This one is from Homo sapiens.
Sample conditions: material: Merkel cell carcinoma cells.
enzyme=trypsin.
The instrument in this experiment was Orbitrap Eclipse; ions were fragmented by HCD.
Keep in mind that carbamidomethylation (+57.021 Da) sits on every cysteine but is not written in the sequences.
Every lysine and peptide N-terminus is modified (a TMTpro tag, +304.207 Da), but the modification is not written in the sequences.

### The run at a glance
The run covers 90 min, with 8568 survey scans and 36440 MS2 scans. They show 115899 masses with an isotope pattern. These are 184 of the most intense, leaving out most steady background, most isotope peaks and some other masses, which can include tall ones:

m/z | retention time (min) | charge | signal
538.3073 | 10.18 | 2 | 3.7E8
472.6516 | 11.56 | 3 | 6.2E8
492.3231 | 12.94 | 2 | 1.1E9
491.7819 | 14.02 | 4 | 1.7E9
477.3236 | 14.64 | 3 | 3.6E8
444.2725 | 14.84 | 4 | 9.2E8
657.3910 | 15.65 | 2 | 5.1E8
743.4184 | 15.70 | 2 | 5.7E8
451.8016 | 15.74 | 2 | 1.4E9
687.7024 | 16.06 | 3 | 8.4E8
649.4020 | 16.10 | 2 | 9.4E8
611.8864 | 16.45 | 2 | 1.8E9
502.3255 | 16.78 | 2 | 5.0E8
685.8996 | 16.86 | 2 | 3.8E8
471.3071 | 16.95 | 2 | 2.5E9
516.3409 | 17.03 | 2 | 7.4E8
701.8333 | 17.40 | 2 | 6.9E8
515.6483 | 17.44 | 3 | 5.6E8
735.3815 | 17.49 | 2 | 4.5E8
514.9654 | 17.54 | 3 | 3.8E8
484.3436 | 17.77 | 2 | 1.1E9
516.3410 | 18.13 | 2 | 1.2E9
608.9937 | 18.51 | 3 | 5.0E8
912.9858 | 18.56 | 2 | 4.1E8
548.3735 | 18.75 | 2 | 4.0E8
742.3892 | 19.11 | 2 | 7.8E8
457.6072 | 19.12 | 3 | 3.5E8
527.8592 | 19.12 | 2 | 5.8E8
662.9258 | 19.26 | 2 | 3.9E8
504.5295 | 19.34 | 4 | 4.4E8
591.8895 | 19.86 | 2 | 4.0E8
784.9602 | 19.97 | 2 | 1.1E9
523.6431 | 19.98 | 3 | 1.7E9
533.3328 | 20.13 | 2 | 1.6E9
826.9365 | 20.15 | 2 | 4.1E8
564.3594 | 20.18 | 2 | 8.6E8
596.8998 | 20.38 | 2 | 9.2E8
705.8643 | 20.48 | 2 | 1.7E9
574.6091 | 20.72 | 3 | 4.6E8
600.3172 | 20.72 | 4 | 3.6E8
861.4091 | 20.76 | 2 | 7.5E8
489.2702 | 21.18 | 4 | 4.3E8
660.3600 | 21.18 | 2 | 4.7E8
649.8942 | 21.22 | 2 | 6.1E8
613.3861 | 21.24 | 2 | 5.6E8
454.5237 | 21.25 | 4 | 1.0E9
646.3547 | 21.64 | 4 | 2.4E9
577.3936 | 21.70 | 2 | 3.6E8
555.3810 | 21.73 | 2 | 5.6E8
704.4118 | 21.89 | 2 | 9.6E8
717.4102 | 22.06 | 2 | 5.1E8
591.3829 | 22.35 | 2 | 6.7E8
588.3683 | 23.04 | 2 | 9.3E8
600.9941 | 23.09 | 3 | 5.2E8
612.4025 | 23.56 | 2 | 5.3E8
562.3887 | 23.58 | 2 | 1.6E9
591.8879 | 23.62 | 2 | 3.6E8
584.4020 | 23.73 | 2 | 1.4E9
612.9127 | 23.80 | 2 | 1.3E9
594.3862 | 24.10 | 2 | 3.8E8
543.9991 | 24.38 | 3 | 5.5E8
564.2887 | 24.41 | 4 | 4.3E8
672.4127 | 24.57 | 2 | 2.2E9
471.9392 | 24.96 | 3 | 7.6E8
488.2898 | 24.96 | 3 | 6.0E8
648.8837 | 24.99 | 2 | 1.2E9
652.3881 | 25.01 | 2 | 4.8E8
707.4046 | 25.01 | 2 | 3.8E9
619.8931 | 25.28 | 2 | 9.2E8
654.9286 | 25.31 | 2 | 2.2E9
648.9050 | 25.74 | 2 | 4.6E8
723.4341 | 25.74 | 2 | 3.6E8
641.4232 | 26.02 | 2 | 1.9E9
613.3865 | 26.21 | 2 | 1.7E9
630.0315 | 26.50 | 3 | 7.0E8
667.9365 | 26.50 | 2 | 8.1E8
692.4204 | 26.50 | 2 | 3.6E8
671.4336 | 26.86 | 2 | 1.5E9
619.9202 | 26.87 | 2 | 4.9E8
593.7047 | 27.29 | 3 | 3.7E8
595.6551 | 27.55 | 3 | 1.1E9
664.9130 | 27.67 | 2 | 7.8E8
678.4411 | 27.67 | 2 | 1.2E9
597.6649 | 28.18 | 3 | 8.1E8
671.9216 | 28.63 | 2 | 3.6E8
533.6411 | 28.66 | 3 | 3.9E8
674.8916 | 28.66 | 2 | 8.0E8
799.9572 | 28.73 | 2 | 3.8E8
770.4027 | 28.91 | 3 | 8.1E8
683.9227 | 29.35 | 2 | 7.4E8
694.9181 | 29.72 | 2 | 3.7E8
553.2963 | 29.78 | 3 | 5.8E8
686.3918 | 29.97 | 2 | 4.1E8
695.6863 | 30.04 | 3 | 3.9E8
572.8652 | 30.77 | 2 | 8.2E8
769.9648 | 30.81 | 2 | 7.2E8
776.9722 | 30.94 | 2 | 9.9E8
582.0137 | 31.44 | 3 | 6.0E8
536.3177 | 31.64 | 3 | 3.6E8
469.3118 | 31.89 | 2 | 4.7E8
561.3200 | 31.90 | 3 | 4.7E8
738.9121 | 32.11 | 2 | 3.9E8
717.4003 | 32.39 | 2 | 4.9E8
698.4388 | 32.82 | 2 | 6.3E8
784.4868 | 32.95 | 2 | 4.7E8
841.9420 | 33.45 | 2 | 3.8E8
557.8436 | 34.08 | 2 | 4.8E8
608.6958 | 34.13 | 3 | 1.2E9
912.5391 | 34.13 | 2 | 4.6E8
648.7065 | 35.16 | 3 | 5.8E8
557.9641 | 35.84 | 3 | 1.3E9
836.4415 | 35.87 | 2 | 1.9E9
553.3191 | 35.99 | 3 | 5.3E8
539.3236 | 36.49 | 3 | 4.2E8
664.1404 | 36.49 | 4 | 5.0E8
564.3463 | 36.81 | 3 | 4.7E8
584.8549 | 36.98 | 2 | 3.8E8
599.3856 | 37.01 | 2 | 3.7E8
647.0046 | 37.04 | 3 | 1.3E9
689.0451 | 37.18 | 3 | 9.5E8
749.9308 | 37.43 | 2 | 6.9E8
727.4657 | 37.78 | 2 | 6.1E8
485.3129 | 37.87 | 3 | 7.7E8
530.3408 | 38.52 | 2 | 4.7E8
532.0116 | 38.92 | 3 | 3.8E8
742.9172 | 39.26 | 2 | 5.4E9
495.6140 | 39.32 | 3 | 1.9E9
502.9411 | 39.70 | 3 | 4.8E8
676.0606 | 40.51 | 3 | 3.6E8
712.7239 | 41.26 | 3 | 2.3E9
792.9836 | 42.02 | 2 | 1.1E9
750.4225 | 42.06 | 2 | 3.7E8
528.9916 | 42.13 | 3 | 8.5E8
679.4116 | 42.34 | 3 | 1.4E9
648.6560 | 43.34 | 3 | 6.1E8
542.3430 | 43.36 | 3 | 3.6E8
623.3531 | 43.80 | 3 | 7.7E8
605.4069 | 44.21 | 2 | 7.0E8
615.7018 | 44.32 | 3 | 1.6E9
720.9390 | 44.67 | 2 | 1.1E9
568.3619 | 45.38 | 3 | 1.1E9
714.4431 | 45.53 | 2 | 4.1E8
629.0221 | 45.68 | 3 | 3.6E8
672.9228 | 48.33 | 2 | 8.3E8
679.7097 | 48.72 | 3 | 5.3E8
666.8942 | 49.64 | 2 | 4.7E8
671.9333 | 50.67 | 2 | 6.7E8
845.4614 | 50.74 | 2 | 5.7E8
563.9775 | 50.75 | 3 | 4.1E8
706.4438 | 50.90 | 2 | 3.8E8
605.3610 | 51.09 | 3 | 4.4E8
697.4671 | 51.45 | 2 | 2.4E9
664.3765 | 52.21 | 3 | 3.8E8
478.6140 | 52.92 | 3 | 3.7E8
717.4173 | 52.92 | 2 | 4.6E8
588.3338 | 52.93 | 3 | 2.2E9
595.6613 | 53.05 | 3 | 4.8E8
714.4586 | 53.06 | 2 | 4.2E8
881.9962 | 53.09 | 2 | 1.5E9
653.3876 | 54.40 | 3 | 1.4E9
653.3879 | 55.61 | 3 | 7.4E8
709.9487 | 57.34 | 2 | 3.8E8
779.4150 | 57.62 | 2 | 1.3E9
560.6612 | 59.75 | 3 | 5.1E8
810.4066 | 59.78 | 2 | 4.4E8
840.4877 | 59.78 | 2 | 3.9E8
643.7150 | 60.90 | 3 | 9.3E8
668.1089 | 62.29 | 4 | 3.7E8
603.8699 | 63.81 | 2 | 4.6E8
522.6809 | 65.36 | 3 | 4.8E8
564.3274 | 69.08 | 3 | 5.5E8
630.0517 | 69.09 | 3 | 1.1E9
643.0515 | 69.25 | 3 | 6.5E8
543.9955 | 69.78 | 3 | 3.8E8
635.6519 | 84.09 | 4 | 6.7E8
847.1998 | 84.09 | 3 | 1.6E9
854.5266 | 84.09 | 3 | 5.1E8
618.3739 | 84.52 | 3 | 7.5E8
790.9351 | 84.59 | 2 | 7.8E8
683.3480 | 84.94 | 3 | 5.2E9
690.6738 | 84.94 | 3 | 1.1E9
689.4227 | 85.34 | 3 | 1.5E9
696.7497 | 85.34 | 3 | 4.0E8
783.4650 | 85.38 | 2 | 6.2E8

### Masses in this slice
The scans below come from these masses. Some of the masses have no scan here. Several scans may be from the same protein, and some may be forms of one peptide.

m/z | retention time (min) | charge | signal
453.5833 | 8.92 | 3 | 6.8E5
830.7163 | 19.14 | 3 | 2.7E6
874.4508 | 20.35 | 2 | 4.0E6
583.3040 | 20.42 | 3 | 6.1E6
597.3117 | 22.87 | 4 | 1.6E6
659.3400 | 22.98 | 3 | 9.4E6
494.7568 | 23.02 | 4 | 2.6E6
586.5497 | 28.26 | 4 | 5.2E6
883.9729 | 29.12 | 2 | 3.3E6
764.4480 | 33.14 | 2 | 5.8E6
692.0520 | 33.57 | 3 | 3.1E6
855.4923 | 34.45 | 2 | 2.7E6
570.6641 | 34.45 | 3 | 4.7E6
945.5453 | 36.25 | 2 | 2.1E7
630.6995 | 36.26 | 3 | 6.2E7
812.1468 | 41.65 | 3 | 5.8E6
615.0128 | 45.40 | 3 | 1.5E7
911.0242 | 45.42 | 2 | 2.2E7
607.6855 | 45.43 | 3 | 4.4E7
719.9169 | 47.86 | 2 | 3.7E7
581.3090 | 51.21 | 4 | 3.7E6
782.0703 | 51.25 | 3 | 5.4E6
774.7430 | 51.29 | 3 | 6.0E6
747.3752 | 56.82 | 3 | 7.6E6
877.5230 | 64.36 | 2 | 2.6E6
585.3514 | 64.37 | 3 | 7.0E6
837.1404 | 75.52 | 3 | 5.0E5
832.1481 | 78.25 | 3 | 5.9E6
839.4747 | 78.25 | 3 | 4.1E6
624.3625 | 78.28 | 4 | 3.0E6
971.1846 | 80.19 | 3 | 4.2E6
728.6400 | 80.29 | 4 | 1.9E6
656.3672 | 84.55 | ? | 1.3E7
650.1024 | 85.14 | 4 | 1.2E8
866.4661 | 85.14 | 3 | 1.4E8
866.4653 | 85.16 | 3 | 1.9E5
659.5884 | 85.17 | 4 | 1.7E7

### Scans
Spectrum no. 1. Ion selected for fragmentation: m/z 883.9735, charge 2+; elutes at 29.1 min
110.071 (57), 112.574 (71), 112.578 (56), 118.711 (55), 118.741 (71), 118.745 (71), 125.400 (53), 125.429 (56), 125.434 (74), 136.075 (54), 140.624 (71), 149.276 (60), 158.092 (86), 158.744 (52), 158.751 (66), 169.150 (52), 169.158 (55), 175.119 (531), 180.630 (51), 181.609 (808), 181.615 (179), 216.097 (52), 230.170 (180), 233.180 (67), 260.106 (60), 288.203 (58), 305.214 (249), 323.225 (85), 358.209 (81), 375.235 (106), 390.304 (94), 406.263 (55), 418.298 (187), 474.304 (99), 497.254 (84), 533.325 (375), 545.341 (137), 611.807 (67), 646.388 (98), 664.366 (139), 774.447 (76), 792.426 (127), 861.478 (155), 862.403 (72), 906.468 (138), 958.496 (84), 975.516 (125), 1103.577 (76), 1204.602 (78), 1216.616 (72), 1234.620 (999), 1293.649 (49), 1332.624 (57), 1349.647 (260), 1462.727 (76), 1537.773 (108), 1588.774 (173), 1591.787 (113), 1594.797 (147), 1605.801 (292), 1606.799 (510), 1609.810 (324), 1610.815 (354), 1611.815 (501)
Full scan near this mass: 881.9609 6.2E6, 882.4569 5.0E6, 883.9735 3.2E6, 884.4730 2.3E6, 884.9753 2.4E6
Fragment matches: 158.092 -> y1-NH3 | 175.119 -> y1 | 216.097 -> internal SQ | 260.106 -> internal MQ | 288.203 -> y2 | 305.214 -> intact tag | 358.209 -> y3-NH3 | 375.235 -> y3 | 390.304 -> a1 | 418.298 -> b1 | 474.304 -> y4 | 533.325 -> b2 | 545.341 -> y5 | 646.388 -> y6 | 664.366 -> b3 | 774.447 -> y7 | 792.426 -> b4 | 861.478 -> y8 | 906.468 -> b5 | 958.496 -> y9-NH3 | 975.516 -> y9 | 1103.577 -> y10 | 1204.602 -> b8-H2O | 1216.616 -> y11-H2O | 1234.620 -> y11 | 1293.649 -> b9 | 1332.624 -> y12-NH3 | 1349.647 -> y12 | 1462.727 -> b11-NH3
Top hit: LDMQNSQTAVSLR
ID confidence: 0.99

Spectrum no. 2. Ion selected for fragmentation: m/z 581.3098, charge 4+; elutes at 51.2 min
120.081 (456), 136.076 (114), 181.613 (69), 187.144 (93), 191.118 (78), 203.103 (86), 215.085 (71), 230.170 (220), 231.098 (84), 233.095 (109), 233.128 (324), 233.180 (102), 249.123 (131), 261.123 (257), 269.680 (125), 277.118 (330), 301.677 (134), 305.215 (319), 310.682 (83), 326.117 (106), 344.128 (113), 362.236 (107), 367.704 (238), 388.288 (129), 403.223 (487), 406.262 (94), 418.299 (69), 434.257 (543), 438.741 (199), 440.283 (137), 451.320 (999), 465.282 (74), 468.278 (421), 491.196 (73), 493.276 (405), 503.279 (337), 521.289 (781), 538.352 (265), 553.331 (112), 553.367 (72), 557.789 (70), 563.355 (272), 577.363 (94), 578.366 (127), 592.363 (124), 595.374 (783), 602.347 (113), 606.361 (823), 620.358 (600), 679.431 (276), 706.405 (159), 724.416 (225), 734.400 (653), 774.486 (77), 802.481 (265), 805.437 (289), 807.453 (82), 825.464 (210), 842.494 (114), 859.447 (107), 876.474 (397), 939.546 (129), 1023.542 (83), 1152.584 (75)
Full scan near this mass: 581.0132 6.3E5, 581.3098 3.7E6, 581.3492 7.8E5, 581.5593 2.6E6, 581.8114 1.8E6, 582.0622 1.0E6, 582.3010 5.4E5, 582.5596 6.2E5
Fragment matches: 120.081 -> imm. F | 203.103 -> internal TE-CO | 215.085 -> internal MT-H2O | 231.098 -> internal TE | 233.095 -> internal MT | 249.123 -> internal FE-CO | 269.680 -> y2++ | 277.118 -> internal FE | 305.215 -> intact tag | 406.262 -> a1 | 434.257 -> b1 | 451.320 -> y1 | 503.279 -> b2-H2O | 521.289 -> b2 | 538.352 -> y2 | 577.363 -> y3-H2O | 592.363 -> a3 | 595.374 -> y3 | 602.347 -> b3-H2O | 620.358 -> b3 | 706.405 -> y4-H2O | 724.416 -> y4 | 734.400 -> b4 | 805.437 -> b5 | 807.453 -> y5-H2O | 825.464 -> y5 | 859.447 -> b6-NH3 | 876.474 -> b6 | 1023.542 -> b7 | 1152.584 -> b8
Top hit: ESVNAAFEMTLTEGSK
ID confidence: 0.99

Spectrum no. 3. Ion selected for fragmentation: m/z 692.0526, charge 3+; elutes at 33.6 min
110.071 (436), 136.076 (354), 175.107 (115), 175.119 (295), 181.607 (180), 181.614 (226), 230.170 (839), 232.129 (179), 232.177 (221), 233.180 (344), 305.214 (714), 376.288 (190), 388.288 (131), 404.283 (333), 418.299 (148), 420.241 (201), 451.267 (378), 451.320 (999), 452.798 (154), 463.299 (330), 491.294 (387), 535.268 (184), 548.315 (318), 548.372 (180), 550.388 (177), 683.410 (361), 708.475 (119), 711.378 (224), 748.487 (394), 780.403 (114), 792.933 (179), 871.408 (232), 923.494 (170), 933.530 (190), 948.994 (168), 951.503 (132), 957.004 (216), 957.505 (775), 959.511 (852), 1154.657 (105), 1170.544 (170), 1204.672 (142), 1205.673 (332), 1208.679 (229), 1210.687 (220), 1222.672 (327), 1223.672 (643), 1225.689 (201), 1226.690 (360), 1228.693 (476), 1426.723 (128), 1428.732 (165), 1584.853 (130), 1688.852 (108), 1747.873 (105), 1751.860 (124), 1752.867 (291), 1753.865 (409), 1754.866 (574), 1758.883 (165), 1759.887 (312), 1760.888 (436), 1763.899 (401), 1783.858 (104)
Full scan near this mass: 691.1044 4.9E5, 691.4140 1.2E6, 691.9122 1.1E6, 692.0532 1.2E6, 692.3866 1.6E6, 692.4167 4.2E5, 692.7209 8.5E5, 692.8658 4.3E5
Fragment matches: 136.076 -> imm. Y | 305.214 -> intact tag | 451.320 -> y1 | 452.798 -> y5++ | 463.299 -> a1 | 491.294 -> b1 | 548.315 -> b2 | 550.388 -> y2 | 711.378 -> b3 | 748.487 -> y4 | 871.408 -> b4
Top hit: WGYCLGERPTVK
ID confidence: 0.99

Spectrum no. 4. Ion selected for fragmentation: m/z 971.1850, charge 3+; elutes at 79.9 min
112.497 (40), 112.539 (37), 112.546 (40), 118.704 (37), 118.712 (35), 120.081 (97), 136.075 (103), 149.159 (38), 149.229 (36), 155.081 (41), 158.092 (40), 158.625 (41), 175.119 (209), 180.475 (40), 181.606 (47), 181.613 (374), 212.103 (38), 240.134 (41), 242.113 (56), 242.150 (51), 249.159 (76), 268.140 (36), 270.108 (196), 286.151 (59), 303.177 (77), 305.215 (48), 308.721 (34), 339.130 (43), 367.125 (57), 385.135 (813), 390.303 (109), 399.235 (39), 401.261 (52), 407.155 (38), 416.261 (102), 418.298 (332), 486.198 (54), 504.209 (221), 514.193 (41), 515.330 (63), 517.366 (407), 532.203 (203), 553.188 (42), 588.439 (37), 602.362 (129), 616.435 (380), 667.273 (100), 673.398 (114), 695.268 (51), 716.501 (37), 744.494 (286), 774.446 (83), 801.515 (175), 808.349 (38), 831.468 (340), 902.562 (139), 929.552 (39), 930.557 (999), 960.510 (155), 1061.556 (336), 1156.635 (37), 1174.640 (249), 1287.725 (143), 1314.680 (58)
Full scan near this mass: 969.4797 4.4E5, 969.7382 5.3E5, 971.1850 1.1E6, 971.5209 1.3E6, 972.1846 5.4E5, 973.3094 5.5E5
Fragment matches: 120.081 -> imm. F | 136.075 -> imm. Y | 155.081 -> internal PG | 158.092 -> y1-NH3 | 175.119 -> y1 | 242.150 -> internal LQ | 270.108 -> internal PGD | 286.151 -> y2-NH3 | 303.177 -> y2 | 305.215 -> intact tag | 385.135 -> internal PGDD | 390.303 -> a1 | 399.235 -> y3-NH3 | 416.261 -> y3 | 418.298 -> b1 | 515.330 -> y4 | 517.366 -> b2 | 532.203 -> internal PGDDF | 588.439 -> a3 | 602.362 -> y5 | 616.435 -> b3 | 673.398 -> y6 | 695.268 -> internal PGDDFY | 716.501 -> a4 | 744.494 -> b4 | 774.446 -> y7 | 801.515 -> b5 | 831.468 -> y8 | 902.562 -> a6 | 930.557 -> b6 | 960.510 -> y9 | 1061.556 -> y10 | 1156.635 -> y11-H2O | 1174.640 -> y11 | 1287.725 -> y12 | 1314.680 -> b10
Top hit: IVVQGEPGDDFYIITEGTASVLQR
ID confidence: 0.99

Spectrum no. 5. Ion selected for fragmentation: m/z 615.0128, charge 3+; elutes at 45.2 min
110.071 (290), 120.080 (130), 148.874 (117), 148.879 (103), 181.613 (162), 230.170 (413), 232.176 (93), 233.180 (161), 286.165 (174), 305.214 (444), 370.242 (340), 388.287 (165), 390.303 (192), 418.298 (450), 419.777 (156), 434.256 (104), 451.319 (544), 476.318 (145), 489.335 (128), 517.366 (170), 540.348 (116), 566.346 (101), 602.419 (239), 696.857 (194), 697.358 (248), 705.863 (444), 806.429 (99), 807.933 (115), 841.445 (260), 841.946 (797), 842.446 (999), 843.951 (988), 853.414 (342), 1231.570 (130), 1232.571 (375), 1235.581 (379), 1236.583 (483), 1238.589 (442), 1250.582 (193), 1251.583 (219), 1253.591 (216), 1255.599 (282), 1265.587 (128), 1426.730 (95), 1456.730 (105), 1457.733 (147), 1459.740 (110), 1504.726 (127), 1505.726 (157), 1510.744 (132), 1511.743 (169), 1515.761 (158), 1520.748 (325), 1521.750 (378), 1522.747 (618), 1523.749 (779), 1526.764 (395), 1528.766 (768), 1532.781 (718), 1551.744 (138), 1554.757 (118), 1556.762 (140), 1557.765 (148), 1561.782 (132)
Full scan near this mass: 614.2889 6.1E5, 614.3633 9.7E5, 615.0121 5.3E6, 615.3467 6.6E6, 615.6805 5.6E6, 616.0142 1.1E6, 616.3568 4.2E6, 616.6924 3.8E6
Fragment matches: none
Top hit: not identified

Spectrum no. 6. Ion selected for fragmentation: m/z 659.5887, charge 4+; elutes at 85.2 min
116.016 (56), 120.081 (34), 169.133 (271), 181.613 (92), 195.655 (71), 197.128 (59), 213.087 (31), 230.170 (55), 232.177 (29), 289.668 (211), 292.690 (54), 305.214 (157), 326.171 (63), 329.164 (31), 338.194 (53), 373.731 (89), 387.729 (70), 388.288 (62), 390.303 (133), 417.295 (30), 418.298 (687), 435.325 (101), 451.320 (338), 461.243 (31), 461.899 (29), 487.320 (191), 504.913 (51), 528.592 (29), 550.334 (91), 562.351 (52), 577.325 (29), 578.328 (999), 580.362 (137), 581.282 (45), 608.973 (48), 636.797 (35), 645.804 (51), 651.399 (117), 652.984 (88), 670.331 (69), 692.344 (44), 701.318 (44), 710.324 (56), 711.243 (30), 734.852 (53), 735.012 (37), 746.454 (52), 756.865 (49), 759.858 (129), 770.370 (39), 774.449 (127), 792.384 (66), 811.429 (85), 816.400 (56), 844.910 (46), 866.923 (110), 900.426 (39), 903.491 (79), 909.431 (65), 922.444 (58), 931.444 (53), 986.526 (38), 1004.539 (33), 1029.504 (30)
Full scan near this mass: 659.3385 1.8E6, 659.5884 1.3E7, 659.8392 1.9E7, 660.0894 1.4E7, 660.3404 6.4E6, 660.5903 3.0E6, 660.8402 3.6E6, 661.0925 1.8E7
Fragment matches: none
Top hit: no reliable match

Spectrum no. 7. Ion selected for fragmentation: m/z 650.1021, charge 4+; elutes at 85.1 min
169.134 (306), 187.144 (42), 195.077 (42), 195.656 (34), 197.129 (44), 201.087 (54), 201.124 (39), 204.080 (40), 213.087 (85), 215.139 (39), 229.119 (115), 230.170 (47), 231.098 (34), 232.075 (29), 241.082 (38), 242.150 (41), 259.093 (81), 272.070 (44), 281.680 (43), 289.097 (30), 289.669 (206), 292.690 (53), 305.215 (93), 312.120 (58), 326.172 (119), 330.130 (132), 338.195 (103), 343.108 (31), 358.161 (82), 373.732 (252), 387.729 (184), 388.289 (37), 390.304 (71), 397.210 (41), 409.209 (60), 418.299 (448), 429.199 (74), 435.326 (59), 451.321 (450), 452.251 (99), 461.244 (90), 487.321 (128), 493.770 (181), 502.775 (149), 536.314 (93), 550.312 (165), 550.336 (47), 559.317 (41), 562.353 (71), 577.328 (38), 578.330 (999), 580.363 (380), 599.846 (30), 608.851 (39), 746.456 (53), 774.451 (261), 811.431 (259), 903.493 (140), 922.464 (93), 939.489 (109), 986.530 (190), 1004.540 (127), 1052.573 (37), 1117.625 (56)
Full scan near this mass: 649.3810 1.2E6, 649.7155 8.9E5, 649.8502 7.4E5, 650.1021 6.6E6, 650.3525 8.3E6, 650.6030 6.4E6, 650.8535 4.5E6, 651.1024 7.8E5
Fragment matches: 169.134 -> internal PV-CO | 187.144 -> internal TL-CO | 197.129 -> internal PV | 201.087 -> internal EA | 201.124 -> internal VE-CO | 204.080 -> internal CA-CO | 213.087 -> internal ET-H2O | 215.139 -> internal TL | 229.119 -> internal VE | 231.098 -> internal ET | 232.075 -> internal CA | 241.082 -> internal EE-H2O | 242.150 -> internal IQ | 259.093 -> internal EE | 281.680 -> y2-H2O++ | 289.097 -> internal QC | 305.215 -> intact tag | 312.120 -> internal EEA-H2O | 326.172 -> internal PVE | 330.130 -> internal EEA | 358.161 -> internal VEE | 390.304 -> a1 | 397.210 -> y4-H2O++ | 418.299 -> b1 | 429.199 -> internal VEEA | 451.321 -> y1 | 461.244 -> y5-H2O++ | 550.336 -> a2 | 562.353 -> y2-H2O | 578.330 -> b2 | 580.363 -> y2 | 746.456 -> a4 | 774.451 -> b4 | 811.431 -> y4 | 903.493 -> b5 | 922.464 -> y5-NH3 | 939.489 -> y5 | 986.530 -> b6-H2O | 1004.540 -> b6 | 1052.573 -> y6 | 1117.625 -> b7
Top hit: ICPVETLVEEAIQCAEK
ID confidence: 0.99

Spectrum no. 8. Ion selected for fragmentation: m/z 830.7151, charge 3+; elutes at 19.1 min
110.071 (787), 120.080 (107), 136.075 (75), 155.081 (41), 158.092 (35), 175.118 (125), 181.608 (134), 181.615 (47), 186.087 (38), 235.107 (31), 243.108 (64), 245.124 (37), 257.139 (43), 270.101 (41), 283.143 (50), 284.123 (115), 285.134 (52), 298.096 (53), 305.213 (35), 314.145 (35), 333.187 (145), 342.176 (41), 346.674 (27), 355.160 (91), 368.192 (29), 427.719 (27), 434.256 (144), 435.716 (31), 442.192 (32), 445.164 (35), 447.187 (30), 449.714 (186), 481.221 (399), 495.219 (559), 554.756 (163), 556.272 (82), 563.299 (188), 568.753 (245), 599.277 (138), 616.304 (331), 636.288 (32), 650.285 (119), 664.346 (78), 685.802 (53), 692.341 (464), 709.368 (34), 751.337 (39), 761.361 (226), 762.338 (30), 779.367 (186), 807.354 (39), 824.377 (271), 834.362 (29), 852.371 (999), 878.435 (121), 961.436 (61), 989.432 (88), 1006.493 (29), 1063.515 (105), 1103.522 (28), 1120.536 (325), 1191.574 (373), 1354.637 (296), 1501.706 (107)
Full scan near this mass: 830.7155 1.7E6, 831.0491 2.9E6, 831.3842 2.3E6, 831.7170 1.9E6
Fragment matches: 110.071 -> imm. H | 120.080 -> imm. F | 136.075 -> imm. Y | 155.081 -> internal PG | 158.092 -> y1-NH3 | 175.118 -> y1 | 186.087 -> internal GQ | 235.107 -> internal YA | 243.108 -> internal GGQ | 245.124 -> y2-NH3 | 257.139 -> internal HF-CO | 270.101 -> internal CH-CO | 284.123 -> internal PGE | 285.134 -> internal HF | 298.096 -> internal CH | 305.213 -> intact tag | 314.145 -> internal AGGQ | 333.187 -> y3 | 342.176 -> internal GGQV | 355.160 -> internal PGEA | 434.256 -> b1 | 442.192 -> internal PGEAS | 445.164 -> internal CHF | 447.187 -> internal YPGE | 495.219 -> b5++ | 563.299 -> b2 | 568.753 -> b6++ | 599.277 -> y6-NH3 | 616.304 -> y6 | 650.285 -> b7++ | 664.346 -> a3 | 685.802 -> b8++ | 692.341 -> b3 | 761.361 -> y7-H2O | 762.338 -> y7-NH3 | 779.367 -> y7 | 824.377 -> a4 | 834.362 -> b4-H2O | 852.371 -> b4 | 878.435 -> y8 | 961.436 -> a5 | 989.432 -> b5 | 1006.493 -> y9 | 1063.515 -> y10 | 1120.536 -> y11 | 1191.574 -> y12 | 1354.637 -> y13 | 1501.706 -> y14
Top hit: EEECHFYAGGQVYPGEASR
ID confidence: 0.99

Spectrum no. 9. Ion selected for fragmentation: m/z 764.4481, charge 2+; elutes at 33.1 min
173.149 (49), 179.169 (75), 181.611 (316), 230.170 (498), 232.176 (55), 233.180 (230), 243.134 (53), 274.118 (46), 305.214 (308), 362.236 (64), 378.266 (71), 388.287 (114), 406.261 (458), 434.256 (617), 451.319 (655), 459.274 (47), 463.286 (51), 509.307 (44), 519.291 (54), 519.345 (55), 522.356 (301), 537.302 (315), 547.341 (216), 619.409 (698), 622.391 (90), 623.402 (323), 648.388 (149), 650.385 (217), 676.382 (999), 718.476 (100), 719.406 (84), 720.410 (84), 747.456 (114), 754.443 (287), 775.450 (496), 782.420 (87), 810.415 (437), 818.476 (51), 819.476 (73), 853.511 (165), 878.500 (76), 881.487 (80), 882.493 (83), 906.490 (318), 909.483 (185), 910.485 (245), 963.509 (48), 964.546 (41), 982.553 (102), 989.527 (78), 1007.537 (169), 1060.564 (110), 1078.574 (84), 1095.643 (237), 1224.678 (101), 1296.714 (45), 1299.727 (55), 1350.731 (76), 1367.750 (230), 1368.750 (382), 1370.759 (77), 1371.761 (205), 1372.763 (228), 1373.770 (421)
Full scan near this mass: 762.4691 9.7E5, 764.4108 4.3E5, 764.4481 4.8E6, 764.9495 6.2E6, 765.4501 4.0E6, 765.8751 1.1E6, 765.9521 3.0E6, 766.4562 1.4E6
Fragment matches: 305.214 -> intact tag | 378.266 -> a1 | 406.261 -> b1 | 451.319 -> y1 | 509.307 -> a2 | 519.291 -> b2-H2O | 522.356 -> y2 | 537.302 -> b2 | 619.409 -> y3 | 622.391 -> a3 | 650.385 -> b3 | 718.476 -> y4 | 782.420 -> a4 | 810.415 -> b4 | 878.500 -> y5 | 881.487 -> a5 | 882.493 -> a5 iso1 | 909.483 -> b5
Top hit: TMICVPAK
ID confidence: 0.99

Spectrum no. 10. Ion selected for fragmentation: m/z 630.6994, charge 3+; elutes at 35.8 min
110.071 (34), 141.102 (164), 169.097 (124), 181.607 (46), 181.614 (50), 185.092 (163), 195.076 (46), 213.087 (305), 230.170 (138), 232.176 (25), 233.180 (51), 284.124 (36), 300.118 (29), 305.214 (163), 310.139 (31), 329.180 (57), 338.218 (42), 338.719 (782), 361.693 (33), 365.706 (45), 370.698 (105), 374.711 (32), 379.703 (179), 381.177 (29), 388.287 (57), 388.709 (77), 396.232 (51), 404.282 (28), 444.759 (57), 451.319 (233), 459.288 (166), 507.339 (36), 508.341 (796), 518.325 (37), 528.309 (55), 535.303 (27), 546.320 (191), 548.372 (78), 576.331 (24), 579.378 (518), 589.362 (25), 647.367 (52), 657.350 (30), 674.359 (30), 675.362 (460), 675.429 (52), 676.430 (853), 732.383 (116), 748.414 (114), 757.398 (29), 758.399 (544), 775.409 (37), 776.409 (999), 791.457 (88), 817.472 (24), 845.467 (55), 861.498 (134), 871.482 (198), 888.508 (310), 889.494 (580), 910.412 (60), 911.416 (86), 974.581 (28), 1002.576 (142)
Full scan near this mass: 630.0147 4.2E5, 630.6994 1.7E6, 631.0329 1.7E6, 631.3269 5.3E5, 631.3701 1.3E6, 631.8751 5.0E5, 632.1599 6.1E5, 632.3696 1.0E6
Fragment matches: 141.102 -> internal PA-CO | 169.097 -> internal PA | 185.092 -> internal PD-CO | 213.087 -> internal PD | 284.124 -> internal DPA | 305.214 -> intact tag | 310.139 -> internal PDP | 338.719 -> y4++ | 381.177 -> internal PDPA | 396.232 -> y5++ | 444.759 -> y6++ | 451.319 -> y1 | 459.288 -> b2 | 508.341 -> y2 | 518.325 -> a3 | 528.309 -> b3-H2O | 546.320 -> b3 | 579.378 -> y3 | 647.367 -> a4 | 657.350 -> b4-H2O | 675.362 -> b4 | 676.430 -> y4 | 748.414 -> a5 | 758.399 -> b5-H2O | 776.409 -> b5 | 791.457 -> y5 | 861.498 -> a6 | 871.482 -> b6-H2O | 888.508 -> y6 | 889.494 -> b6 | 974.581 -> a7 | 1002.576 -> b7
Top hit: PGSETIIPDPAGK
ID confidence: 0.99

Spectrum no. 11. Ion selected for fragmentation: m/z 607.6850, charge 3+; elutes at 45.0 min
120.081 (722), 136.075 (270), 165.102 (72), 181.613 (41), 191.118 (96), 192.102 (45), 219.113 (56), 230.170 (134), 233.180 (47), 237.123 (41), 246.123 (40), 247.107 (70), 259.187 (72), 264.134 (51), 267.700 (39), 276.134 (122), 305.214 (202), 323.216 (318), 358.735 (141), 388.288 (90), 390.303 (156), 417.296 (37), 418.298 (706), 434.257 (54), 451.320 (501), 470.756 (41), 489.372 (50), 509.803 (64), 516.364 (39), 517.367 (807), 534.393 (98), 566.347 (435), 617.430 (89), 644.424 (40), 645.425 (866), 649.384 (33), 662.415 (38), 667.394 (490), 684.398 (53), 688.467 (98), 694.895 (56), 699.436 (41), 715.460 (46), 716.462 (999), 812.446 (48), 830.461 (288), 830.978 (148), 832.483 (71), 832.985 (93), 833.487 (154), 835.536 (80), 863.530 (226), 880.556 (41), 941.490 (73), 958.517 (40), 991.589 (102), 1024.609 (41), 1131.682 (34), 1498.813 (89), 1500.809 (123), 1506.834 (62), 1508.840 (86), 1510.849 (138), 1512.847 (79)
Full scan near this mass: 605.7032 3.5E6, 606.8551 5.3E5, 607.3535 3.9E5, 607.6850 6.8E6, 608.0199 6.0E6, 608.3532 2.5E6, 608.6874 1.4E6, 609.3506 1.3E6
Fragment matches: 120.081 -> imm. F | 136.075 -> imm. Y | 191.118 -> internal AF-CO | 219.113 -> internal AF | 276.134 -> internal FQ | 305.214 -> intact tag | 390.303 -> a1 | 418.298 -> b1 | 451.320 -> y1 | 470.756 -> y5-H2O++ | 489.372 -> a2 | 517.367 -> b2 | 566.347 -> y2 | 617.430 -> a3 | 645.425 -> b3 | 649.384 -> y3-H2O | 667.394 -> y3 | 688.467 -> a4 | 699.436 -> b4-NH3 | 716.462 -> b4 | 812.446 -> y4-H2O | 830.461 -> y4 | 835.536 -> a5 | 863.530 -> b5 | 941.490 -> y5-NH3 | 958.517 -> y5 | 991.589 -> b6
Top hit: LVQAFQYTDK
ID confidence: 0.99

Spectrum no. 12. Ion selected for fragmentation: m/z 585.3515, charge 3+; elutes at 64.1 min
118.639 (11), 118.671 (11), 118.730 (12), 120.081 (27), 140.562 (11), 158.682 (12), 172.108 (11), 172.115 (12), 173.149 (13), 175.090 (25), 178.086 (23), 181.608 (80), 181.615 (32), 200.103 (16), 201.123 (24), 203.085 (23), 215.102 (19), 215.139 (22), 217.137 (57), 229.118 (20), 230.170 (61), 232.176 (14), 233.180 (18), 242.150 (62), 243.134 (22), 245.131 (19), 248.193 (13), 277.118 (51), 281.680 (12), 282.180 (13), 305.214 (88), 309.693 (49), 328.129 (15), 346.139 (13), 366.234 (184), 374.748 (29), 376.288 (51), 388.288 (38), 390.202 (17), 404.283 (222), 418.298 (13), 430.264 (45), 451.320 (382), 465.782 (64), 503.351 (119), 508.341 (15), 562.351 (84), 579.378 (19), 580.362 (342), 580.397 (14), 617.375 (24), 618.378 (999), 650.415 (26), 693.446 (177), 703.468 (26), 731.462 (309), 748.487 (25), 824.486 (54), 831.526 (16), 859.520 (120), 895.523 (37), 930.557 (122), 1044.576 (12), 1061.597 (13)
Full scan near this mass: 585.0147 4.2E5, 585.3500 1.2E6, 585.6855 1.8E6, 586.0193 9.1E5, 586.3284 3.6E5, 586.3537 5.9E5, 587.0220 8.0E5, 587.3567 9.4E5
Fragment matches: 172.108 -> internal QA-CO | 175.090 -> internal AM-CO | 200.103 -> internal QA | 201.123 -> internal DL-CO | 203.085 -> internal AM | 215.102 -> internal VD | 215.139 -> internal LE-CO | 217.137 -> internal ML-CO | 229.118 -> internal DL | 242.150 -> internal LQ | 243.134 -> internal LE | 245.131 -> internal ML | 281.680 -> y2-H2O++ | 305.214 -> intact tag | 376.288 -> a1 | 404.283 -> b1 | 451.320 -> y1 | 503.351 -> b2 | 562.351 -> y2-H2O | 580.362 -> y2 | 618.378 -> b3 | 693.446 -> y3 | 703.468 -> a4 | 731.462 -> b4 | 824.486 -> y4 | 831.526 -> a5 | 859.520 -> b5 | 895.523 -> y5 | 930.557 -> b6 | 1044.576 -> b7-NH3 | 1061.597 -> b7
Top hit: VVDLQAMLEK
ID confidence: 0.99

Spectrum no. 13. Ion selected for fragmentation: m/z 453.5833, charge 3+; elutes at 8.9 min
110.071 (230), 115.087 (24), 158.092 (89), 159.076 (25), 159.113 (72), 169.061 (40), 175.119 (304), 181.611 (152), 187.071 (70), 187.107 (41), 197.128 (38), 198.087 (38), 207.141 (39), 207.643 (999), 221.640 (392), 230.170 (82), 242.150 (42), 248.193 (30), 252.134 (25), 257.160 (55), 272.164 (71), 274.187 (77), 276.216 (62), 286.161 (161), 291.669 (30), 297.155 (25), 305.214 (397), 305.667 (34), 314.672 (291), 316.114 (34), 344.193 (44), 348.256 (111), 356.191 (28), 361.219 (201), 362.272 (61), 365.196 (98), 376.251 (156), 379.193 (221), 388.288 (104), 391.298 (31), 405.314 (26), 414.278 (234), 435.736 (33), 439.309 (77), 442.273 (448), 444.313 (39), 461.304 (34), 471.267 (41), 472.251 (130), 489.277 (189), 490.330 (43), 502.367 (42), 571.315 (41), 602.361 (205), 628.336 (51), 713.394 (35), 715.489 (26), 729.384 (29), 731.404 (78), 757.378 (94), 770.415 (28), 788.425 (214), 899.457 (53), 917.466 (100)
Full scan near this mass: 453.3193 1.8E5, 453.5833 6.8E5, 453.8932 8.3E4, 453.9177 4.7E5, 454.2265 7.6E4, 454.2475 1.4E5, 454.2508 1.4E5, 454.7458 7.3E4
Fragment matches: 110.071 -> imm. H | 158.092 -> y1-NH3 | 159.076 -> internal EG-CO | 159.113 -> internal SV-CO | 169.061 -> internal EG-H2O | 175.119 -> y1 | 187.071 -> internal EG | 187.107 -> internal SV | 221.640 -> b1++ | 242.150 -> internal LQ | 257.160 -> y2-NH3 | 274.187 -> y2 | 286.161 -> b2++ | 305.214 -> intact tag | 305.667 -> b3-H2O++ | 314.672 -> b3++ | 316.114 -> internal EGE | 344.193 -> y3-NH3 | 361.219 -> y3 | 379.193 -> b4++ | 414.278 -> a1 | 435.736 -> b5++ | 442.273 -> b1 | 471.267 -> y4-H2O | 472.251 -> y4-NH3 | 489.277 -> y4 | 571.315 -> b2 | 602.361 -> y5 | 628.336 -> b3 | 713.394 -> y6-H2O | 729.384 -> a4 | 731.404 -> y6 | 757.378 -> b4 | 770.415 -> y7-H2O | 788.425 -> y7 | 899.457 -> y8-H2O | 917.466 -> y8
Top hit: HEGELQSVR
ID confidence: 0.99

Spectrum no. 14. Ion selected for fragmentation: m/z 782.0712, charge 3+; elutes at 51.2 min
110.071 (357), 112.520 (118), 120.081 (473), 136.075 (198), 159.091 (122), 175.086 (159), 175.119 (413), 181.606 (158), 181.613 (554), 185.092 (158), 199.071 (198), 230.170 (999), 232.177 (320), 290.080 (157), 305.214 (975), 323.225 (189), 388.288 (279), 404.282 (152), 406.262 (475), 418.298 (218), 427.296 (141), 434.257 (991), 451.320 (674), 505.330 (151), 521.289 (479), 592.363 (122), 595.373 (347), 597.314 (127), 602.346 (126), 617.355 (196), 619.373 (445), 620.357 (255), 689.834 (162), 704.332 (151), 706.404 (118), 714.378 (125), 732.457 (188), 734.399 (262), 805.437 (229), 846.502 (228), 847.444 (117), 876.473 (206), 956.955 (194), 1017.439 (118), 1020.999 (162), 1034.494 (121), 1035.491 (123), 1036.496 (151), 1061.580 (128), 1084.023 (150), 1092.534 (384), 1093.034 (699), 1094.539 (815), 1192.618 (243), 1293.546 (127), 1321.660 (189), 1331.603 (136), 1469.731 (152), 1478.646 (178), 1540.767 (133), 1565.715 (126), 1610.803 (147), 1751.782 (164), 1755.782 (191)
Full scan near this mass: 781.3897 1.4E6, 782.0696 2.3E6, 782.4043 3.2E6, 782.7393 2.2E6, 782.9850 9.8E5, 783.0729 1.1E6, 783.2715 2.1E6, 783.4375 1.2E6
Fragment matches: none
Top hit: not identified

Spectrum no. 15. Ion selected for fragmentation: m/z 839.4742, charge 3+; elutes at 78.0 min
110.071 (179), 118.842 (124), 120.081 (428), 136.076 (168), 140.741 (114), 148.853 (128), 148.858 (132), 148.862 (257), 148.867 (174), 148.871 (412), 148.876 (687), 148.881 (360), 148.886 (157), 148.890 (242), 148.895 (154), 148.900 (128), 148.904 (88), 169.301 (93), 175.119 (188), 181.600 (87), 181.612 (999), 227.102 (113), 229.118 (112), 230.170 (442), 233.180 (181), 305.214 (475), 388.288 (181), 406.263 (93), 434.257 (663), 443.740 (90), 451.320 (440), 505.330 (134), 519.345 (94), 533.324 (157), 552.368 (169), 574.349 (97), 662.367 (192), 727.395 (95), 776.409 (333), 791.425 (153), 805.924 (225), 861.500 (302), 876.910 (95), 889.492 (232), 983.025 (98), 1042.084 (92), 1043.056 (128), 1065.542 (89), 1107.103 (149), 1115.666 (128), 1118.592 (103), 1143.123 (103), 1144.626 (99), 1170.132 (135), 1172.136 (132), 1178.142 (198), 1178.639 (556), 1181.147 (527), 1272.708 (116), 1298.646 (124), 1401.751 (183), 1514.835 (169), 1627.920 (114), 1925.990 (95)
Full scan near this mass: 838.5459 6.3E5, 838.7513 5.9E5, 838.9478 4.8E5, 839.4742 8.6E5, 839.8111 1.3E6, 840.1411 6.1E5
Fragment matches: 305.214 -> intact tag | 406.263 -> a1 | 434.257 -> b1 | 451.320 -> y1 | 505.330 -> a2 | 533.324 -> b2 | 552.368 -> y2 | 662.367 -> b3 | 776.409 -> b4 | 861.500 -> a5 | 889.492 -> b5 | 1042.084 -> y15++ | 1115.666 -> b7 | 1272.708 -> y8 | 1401.751 -> y9 | 1514.835 -> y10 | 1627.920 -> y11
Top hit: EVENLILENTQLLETK with a sodium ion in place of a proton (+21.982 Da); the site is not settled
ID confidence: 0.90

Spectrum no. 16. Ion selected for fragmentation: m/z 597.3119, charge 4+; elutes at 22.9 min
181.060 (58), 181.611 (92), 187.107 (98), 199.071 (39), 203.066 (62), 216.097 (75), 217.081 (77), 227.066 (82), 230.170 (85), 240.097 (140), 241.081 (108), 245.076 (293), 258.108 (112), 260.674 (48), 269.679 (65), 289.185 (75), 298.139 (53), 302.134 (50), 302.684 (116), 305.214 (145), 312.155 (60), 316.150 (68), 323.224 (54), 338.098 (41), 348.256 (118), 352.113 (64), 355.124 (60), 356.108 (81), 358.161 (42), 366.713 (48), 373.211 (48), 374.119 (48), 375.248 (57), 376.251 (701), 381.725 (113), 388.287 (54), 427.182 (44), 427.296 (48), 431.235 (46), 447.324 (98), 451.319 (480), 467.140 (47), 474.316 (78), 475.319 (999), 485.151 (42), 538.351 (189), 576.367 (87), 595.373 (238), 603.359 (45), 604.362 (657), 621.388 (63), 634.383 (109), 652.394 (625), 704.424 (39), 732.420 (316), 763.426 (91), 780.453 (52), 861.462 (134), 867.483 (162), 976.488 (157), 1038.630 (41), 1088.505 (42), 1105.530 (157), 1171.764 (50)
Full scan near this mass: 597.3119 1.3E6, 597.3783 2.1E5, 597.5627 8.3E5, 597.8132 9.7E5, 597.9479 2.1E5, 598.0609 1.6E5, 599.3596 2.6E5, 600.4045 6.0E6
Fragment matches: 187.107 -> internal VS | 203.066 -> internal SD | 216.097 -> internal SQ | 217.081 -> internal ED-CO | 227.066 -> internal ED-H2O | 240.097 -> internal EQ-H2O | 245.076 -> internal ED | 258.108 -> internal EQ | 260.674 -> y2-H2O++ | 269.679 -> y2++ | 289.185 -> y3-H2O++ | 298.139 -> internal LSD-H2O | 302.134 -> internal SDV | 305.214 -> intact tag | 316.150 -> internal LSD | 348.256 -> a1 | 356.108 -> internal EDE-H2O | 358.161 -> internal DEL | 374.119 -> internal EDE | 376.251 -> b1 | 381.725 -> y5-H2O++ | 447.324 -> a2 | 451.319 -> y1 | 475.319 -> b2 | 538.351 -> y2 | 576.367 -> a3 | 595.373 -> y3 | 604.362 -> b3 | 634.383 -> y4-H2O | 652.394 -> y4 | 704.424 -> a4 | 732.420 -> b4 | 763.426 -> y5-NH3 | 780.453 -> y5 | 861.462 -> b5 | 867.483 -> y6 | 976.488 -> b6 | 1088.505 -> b7-NH3 | 1105.530 -> b7
Top hit: AVEQEDELSDVSQGGSK
ID confidence: 0.99

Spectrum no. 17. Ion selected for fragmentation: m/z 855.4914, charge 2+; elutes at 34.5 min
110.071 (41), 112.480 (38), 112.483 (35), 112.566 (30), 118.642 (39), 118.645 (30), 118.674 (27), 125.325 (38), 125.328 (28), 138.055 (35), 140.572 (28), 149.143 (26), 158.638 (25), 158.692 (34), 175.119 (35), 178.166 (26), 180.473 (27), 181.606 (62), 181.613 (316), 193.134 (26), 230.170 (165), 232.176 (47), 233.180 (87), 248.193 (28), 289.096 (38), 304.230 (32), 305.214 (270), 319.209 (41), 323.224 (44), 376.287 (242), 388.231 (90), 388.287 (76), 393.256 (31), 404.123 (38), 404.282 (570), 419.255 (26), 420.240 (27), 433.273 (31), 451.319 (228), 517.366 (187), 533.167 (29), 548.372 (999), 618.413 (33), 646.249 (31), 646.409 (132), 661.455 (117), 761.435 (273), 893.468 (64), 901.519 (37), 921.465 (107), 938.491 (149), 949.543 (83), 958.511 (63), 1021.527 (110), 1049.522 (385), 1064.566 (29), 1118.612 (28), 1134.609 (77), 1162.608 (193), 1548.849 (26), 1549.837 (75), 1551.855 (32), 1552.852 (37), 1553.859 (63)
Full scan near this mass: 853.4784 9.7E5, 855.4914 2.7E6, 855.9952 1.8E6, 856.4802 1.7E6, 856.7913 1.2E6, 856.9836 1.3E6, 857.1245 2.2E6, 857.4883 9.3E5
Fragment matches: 289.096 -> internal CQ | 305.214 -> intact tag | 376.287 -> a1 | 404.123 -> internal DCQ | 404.282 -> b1 | 451.319 -> y1 | 517.366 -> b2 | 533.167 -> internal EDCQ | 548.372 -> y2 | 618.413 -> a3 | 646.409 -> b3 | 661.455 -> y3 | 761.435 -> b4 | 893.468 -> a5 | 921.465 -> b5 | 949.543 -> y5 | 1021.527 -> a6 | 1049.522 -> b6 | 1064.566 -> y6 | 1134.609 -> a7 | 1162.608 -> b7
Top hit: VLEDCQLPK
ID confidence: 0.99

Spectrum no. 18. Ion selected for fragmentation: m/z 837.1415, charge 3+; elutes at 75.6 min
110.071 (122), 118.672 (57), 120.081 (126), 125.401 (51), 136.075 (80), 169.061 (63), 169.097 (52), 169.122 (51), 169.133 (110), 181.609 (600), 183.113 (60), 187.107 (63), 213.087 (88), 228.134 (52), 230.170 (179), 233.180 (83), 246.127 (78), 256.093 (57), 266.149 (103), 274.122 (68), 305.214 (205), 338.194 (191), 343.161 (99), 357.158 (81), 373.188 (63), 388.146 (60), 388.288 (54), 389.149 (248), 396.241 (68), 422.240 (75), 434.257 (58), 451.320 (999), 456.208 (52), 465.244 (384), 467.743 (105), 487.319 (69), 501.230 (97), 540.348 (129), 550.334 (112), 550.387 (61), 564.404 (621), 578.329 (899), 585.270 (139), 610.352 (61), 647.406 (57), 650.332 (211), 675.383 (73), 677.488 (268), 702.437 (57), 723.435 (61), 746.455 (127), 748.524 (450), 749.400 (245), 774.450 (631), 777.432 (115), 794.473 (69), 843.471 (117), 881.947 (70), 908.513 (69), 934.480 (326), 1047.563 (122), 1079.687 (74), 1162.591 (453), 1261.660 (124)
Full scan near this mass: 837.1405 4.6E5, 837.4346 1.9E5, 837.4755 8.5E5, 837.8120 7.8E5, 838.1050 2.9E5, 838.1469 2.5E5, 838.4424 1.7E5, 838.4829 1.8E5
Fragment matches: 228.134 -> internal NI | 246.127 -> internal CI-CO | 274.122 -> internal CI | 305.214 -> intact tag | 343.161 -> internal DNI | 357.158 -> internal PVC | 373.188 -> internal VCI | 388.146 -> internal GTDN | 389.149 -> internal CID | 451.320 -> y1 | 465.244 -> b1 | 550.334 -> a2 | 564.404 -> y2 | 578.329 -> b2 | 585.270 -> internal PVCID | 675.383 -> b3 | 677.488 -> y3 | 746.455 -> a4 | 748.524 -> y4 | 774.450 -> b4 | 934.480 -> b5 | 1047.563 -> b6 | 1162.591 -> b7 | 1261.660 -> b8
Top hit: CLPVCIDVGTDNIALLK
ID confidence: 0.99

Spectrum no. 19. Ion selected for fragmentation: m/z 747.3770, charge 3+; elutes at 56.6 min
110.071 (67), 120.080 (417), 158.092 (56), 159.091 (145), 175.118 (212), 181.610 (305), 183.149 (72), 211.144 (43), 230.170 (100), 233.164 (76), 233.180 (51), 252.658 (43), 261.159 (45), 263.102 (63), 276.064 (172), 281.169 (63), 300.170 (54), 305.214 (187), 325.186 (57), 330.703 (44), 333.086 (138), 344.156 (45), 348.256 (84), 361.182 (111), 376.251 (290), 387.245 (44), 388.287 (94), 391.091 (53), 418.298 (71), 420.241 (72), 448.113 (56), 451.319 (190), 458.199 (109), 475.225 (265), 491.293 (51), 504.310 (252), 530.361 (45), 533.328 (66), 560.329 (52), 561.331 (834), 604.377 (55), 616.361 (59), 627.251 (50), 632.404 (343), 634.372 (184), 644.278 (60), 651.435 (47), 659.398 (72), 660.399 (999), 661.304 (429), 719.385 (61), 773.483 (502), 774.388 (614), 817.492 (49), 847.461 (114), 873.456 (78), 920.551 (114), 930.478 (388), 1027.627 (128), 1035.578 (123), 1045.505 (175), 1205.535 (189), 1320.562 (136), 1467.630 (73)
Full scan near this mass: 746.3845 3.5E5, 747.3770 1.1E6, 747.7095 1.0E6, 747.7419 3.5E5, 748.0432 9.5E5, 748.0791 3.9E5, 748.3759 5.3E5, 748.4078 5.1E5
Fragment matches: 120.080 -> imm. F | 158.092 -> y1-NH3 | 159.091 -> imm. W | 175.118 -> y1 | 233.164 -> internal LF-CO | 261.159 -> internal LF | 263.102 -> internal FD | 276.064 -> internal DC | 300.170 -> internal LW | 305.214 -> intact tag | 333.086 -> internal CDG | 344.156 -> y3-NH3 | 348.256 -> a1 | 361.182 -> y3 | 376.251 -> b1 | 391.091 -> internal DCD | 448.113 -> internal DCDG | 458.199 -> y4-NH3 | 475.225 -> y4 | 504.310 -> b2 | 561.331 -> b3 | 632.404 -> a4 | 644.278 -> y5-NH3 | 660.399 -> b4 | 661.304 -> y5 | 773.483 -> b5 | 774.388 -> y6 | 873.456 -> y7 | 920.551 -> b6 | 930.478 -> y8 | 1035.578 -> b7 | 1045.505 -> y9 | 1205.535 -> y10 | 1320.562 -> y11 | 1467.630 -> y12
Top hit: AQGVLFDCDGVLWNGER
ID confidence: 0.99

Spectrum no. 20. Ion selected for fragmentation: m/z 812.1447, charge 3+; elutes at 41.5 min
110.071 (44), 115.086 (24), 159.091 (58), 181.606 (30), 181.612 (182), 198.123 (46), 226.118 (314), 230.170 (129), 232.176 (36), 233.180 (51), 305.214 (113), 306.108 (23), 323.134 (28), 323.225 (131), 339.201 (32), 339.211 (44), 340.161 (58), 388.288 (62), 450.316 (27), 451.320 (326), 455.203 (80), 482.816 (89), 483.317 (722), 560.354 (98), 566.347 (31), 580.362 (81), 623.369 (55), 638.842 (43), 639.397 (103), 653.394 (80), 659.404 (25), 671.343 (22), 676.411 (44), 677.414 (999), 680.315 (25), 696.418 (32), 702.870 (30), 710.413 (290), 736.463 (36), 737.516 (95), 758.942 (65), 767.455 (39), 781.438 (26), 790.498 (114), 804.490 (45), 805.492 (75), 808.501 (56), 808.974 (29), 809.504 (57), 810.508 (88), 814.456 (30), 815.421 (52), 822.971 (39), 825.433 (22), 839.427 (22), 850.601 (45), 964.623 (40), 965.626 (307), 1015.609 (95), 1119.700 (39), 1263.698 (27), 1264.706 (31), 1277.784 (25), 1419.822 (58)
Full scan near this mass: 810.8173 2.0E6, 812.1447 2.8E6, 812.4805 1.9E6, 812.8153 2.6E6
Fragment matches: 159.091 -> imm. W | 198.123 -> internal PQ-CO | 226.118 -> internal PQ | 305.214 -> intact tag | 339.201 -> internal PQI | 339.211 -> y3++ | 340.161 -> internal NPQ | 451.320 -> y1 | 455.203 -> internal PGWN | 483.317 -> b3++ | 560.354 -> b5++ | 580.362 -> y2 | 653.394 -> b6++ | 659.404 -> y3-H2O | 677.414 -> y3 | 680.315 -> internal PGWNPQ | 710.413 -> b7++ | 737.516 -> b1 | 758.942 -> b8++ | 790.498 -> y4 | 814.456 -> b9-NH3++ | 822.971 -> b9++ | 850.601 -> b2 | 965.626 -> b3 | 1015.609 -> y6 | 1119.700 -> b5 | 1419.822 -> b7
Top hit: KLDPGWNPQIPEK
ID confidence: 0.99

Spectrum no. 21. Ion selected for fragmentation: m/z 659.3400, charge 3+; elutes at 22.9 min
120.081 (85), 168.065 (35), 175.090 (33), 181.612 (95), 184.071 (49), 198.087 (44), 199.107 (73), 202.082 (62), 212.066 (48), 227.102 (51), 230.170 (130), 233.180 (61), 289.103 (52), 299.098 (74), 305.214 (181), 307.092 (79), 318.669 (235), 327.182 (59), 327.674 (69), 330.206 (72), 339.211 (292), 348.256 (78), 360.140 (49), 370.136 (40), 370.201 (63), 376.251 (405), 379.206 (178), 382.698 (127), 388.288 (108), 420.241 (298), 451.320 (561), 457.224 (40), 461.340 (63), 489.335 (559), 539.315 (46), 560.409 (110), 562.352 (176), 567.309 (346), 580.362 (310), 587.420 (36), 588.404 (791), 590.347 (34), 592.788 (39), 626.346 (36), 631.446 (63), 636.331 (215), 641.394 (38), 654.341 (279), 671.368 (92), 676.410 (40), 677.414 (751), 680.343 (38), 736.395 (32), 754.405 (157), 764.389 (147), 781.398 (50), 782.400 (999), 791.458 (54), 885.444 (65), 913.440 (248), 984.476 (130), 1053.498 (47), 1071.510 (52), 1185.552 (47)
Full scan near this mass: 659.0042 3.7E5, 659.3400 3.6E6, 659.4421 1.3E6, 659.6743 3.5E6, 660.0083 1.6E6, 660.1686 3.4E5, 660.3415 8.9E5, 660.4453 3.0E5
Fragment matches: 120.081 -> imm. F | 184.071 -> internal SN-H2O | 199.107 -> internal PE-CO | 202.082 -> internal SN | 227.102 -> internal PE | 305.214 -> intact tag | 330.206 -> y3-H2O++ | 339.211 -> y3++ | 420.241 -> b1 | 451.320 -> y1 | 539.315 -> a2 | 562.352 -> y2-H2O | 567.309 -> b2 | 580.362 -> y2 | 626.346 -> a3 | 636.331 -> b3-H2O | 654.341 -> b3 | 677.414 -> y3 | 754.405 -> a4 | 764.389 -> b4-H2O | 782.400 -> b4 | 791.458 -> y4 | 885.444 -> a5 | 913.440 -> b5 | 984.476 -> b6 | 1053.498 -> b7-H2O | 1071.510 -> b7 | 1185.552 -> b8
Top hit: DFSQMASNNPEK
ID confidence: 0.99

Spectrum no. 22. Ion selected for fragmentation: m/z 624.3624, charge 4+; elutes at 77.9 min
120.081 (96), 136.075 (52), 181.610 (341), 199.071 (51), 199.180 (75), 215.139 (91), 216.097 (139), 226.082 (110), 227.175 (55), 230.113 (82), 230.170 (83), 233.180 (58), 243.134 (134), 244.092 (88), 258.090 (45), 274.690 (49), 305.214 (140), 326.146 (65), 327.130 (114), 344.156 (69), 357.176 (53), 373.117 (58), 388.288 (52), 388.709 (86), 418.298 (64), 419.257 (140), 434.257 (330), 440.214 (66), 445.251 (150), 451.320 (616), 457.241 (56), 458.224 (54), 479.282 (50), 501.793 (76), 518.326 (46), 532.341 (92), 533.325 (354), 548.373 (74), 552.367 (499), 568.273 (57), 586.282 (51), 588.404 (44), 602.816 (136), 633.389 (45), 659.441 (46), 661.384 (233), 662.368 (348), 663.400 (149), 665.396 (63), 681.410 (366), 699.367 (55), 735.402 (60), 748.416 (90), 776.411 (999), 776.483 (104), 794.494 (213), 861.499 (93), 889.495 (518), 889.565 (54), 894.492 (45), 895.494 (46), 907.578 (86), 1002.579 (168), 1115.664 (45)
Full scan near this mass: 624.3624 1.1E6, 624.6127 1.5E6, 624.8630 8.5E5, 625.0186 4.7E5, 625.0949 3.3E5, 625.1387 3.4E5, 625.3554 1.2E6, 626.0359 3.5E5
Compared with scan 15, this peptide measures about 21.98 Da lighter. Recurring here: that scan's b1, b2, b3, b4, b5, b7, y1 and y2.
Fragment matches: 199.180 -> internal LI-CO | 215.139 -> internal LE-CO | 216.097 -> internal NT | 226.082 -> internal EN-H2O | 227.175 -> internal LI | 230.113 -> internal TQ | 243.134 -> internal LE | 244.092 -> internal EN | 305.214 -> intact tag | 326.146 -> internal NTQ-H2O | 344.156 -> internal NTQ | 357.176 -> internal ENL | 434.257 -> b1 | 451.320 -> y1 | 457.241 -> internal NTQL | 458.224 -> internal LENT | 518.326 -> y6++ | 533.325 -> b2 | 552.367 -> y2 | 662.368 -> b3 | 663.400 -> y3-H2O | 681.410 -> y3 | 748.416 -> a4 | 776.411 -> b4 | 776.483 -> y4-H2O | 794.494 -> y4 | 861.499 -> a5 | 889.495 -> b5 | 889.565 -> y5-H2O | 907.578 -> y5 | 1002.579 -> b6 | 1115.664 -> b7
Top hit: EVENLILENTQLLETK
ID confidence: 0.99

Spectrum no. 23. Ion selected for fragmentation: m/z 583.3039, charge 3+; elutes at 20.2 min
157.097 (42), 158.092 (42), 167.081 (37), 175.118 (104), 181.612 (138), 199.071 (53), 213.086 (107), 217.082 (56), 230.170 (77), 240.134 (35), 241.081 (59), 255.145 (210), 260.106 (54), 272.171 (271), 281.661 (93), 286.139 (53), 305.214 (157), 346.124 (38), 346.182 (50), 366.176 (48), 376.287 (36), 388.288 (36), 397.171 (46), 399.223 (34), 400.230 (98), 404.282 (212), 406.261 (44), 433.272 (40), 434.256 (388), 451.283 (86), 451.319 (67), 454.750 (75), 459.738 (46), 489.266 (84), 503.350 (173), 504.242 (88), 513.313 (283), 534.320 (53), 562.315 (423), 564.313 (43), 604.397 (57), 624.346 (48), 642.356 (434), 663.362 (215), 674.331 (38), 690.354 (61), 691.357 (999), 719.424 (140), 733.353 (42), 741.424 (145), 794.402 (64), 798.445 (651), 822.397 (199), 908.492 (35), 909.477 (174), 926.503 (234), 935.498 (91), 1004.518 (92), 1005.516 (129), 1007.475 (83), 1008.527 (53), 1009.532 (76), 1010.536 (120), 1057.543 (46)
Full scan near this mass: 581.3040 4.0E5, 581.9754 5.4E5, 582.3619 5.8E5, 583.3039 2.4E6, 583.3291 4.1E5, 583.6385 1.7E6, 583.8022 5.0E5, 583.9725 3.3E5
Fragment matches: 157.097 -> internal GV | 158.092 -> y1-NH3 | 175.118 -> y1 | 255.145 -> y2-NH3 | 260.106 -> internal MQ | 272.171 -> y2 | 286.139 -> internal GVE | 305.214 -> intact tag | 399.223 -> internal GVEL | 400.230 -> y3 | 406.261 -> a1 | 434.256 -> b1 | 454.750 -> y8-H2O++ | 513.313 -> y4 | 534.320 -> a2 | 562.315 -> b2 | 624.346 -> y5-H2O | 642.356 -> y5 | 663.362 -> a3 | 674.331 -> b3-NH3 | 691.357 -> b3 | 741.424 -> y6 | 794.402 -> a4 | 798.445 -> y7 | 822.397 -> b4 | 908.492 -> y8-H2O | 909.477 -> y8-NH3 | 926.503 -> y8 | 1007.475 -> b6 | 1057.543 -> y9
Top hit: EQEMQGVELQPR
ID confidence: 0.99

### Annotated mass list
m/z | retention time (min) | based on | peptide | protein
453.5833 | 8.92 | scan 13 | HEGELQSVR | PCNT
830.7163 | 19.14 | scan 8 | EEECHFYAGGQVYPGEASR | PRDX4
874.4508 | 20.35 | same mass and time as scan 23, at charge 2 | EQEMQGVELQPR | PCNT
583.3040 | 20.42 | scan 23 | EQEMQGVELQPR | PCNT
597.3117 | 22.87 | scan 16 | AVEQEDELSDVSQGGSK | SPAG9
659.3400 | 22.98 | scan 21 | DFSQMASNNPEK | ACAP2
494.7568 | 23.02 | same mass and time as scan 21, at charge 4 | DFSQMASNNPEK | ACAP2
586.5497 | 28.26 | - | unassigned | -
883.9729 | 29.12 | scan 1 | LDMQNSQTAVSLR | PCNT
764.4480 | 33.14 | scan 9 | TMICVPAK | POP1
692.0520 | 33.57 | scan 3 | WGYCLGERPTVK | POP1
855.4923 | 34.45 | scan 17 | VLEDCQLPK | PCNT
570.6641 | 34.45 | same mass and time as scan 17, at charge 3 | VLEDCQLPK | PCNT
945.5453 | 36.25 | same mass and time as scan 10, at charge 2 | PGSETIIPDPAGK | PRDX4
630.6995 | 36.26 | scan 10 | PGSETIIPDPAGK | PRDX4
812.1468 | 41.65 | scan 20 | KLDPGWNPQIPEK | ACBD6
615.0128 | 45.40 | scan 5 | unassigned | -
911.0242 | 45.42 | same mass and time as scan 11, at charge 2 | LVQAFQYTDK | PRDX4
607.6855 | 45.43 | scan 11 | LVQAFQYTDK | PRDX4
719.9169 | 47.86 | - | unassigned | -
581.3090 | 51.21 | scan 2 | ESVNAAFEMTLTEGSK | ECHS1
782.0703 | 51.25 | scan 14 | unassigned | -
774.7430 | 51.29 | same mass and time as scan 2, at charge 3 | ESVNAAFEMTLTEGSK | ECHS1
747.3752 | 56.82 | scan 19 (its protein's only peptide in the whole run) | AQGVLFDCDGVLWNGER | PDXP (rests on one peptide)
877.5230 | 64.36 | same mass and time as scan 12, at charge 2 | VVDLQAMLEK | PCNT
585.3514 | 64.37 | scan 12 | VVDLQAMLEK | PCNT
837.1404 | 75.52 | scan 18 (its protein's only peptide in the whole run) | CLPVCIDVGTDNIALLK | ME2 (rests on one peptide)
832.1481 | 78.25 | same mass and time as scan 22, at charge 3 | EVENLILENTQLLETK | SPAG9
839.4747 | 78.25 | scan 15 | EVENLILENTQLLETK and a sodium ion in place of a proton (+21.982 Da), position not fixed by the fragments | SPAG9
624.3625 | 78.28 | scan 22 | EVENLILENTQLLETK | SPAG9
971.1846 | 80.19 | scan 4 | IVVQGEPGDDFYIITEGTASVLQR | PRKAR1B
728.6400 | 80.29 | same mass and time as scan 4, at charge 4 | IVVQGEPGDDFYIITEGTASVLQR | PRKAR1B
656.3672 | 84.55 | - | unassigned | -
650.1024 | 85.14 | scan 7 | ICPVETLVEEAIQCAEK | ECHS1
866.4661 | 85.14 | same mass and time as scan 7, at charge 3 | ICPVETLVEEAIQCAEK | ECHS1
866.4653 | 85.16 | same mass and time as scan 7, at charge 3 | ICPVETLVEEAIQCAEK | ECHS1
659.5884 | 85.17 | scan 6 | unassigned | -

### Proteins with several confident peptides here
- Scans 1, 12, 13, 17 and 23: 5 peptides of Pericentrin (PCNT, O95613). These scans cover residues 1023-1031, 1683-1695, 2055-2063, 2464-2475 and 2801-2810 of its 3336 residues.
- Scans 2 and 7: 2 peptides of Enoyl-CoA hydratase, mitochondrial (ECHS1, P30084). These scans cover residues 212-228 and 242-257 of its 290 residues.
- Scans 3 and 9: 2 peptides of Ribonucleases P/MRP protein subunit POP1 (POP1, Q99575). These scans cover residues 218-229 and 873-880 of its 1024 residues.
- Scans 8, 10 and 11: 3 peptides of Peroxiredoxin-4 (PRDX4, Q13162). These scans cover residues 48-66, 231-240 and 251-263 of its 271 residues.
- Scans 15, 16 and 22: 2 peptides of C-Jun-amino-terminal kinase-interacting protein 4 (SPAG9, O60271). These scans cover residues 257-273 and 409-424 of its 1321 residues.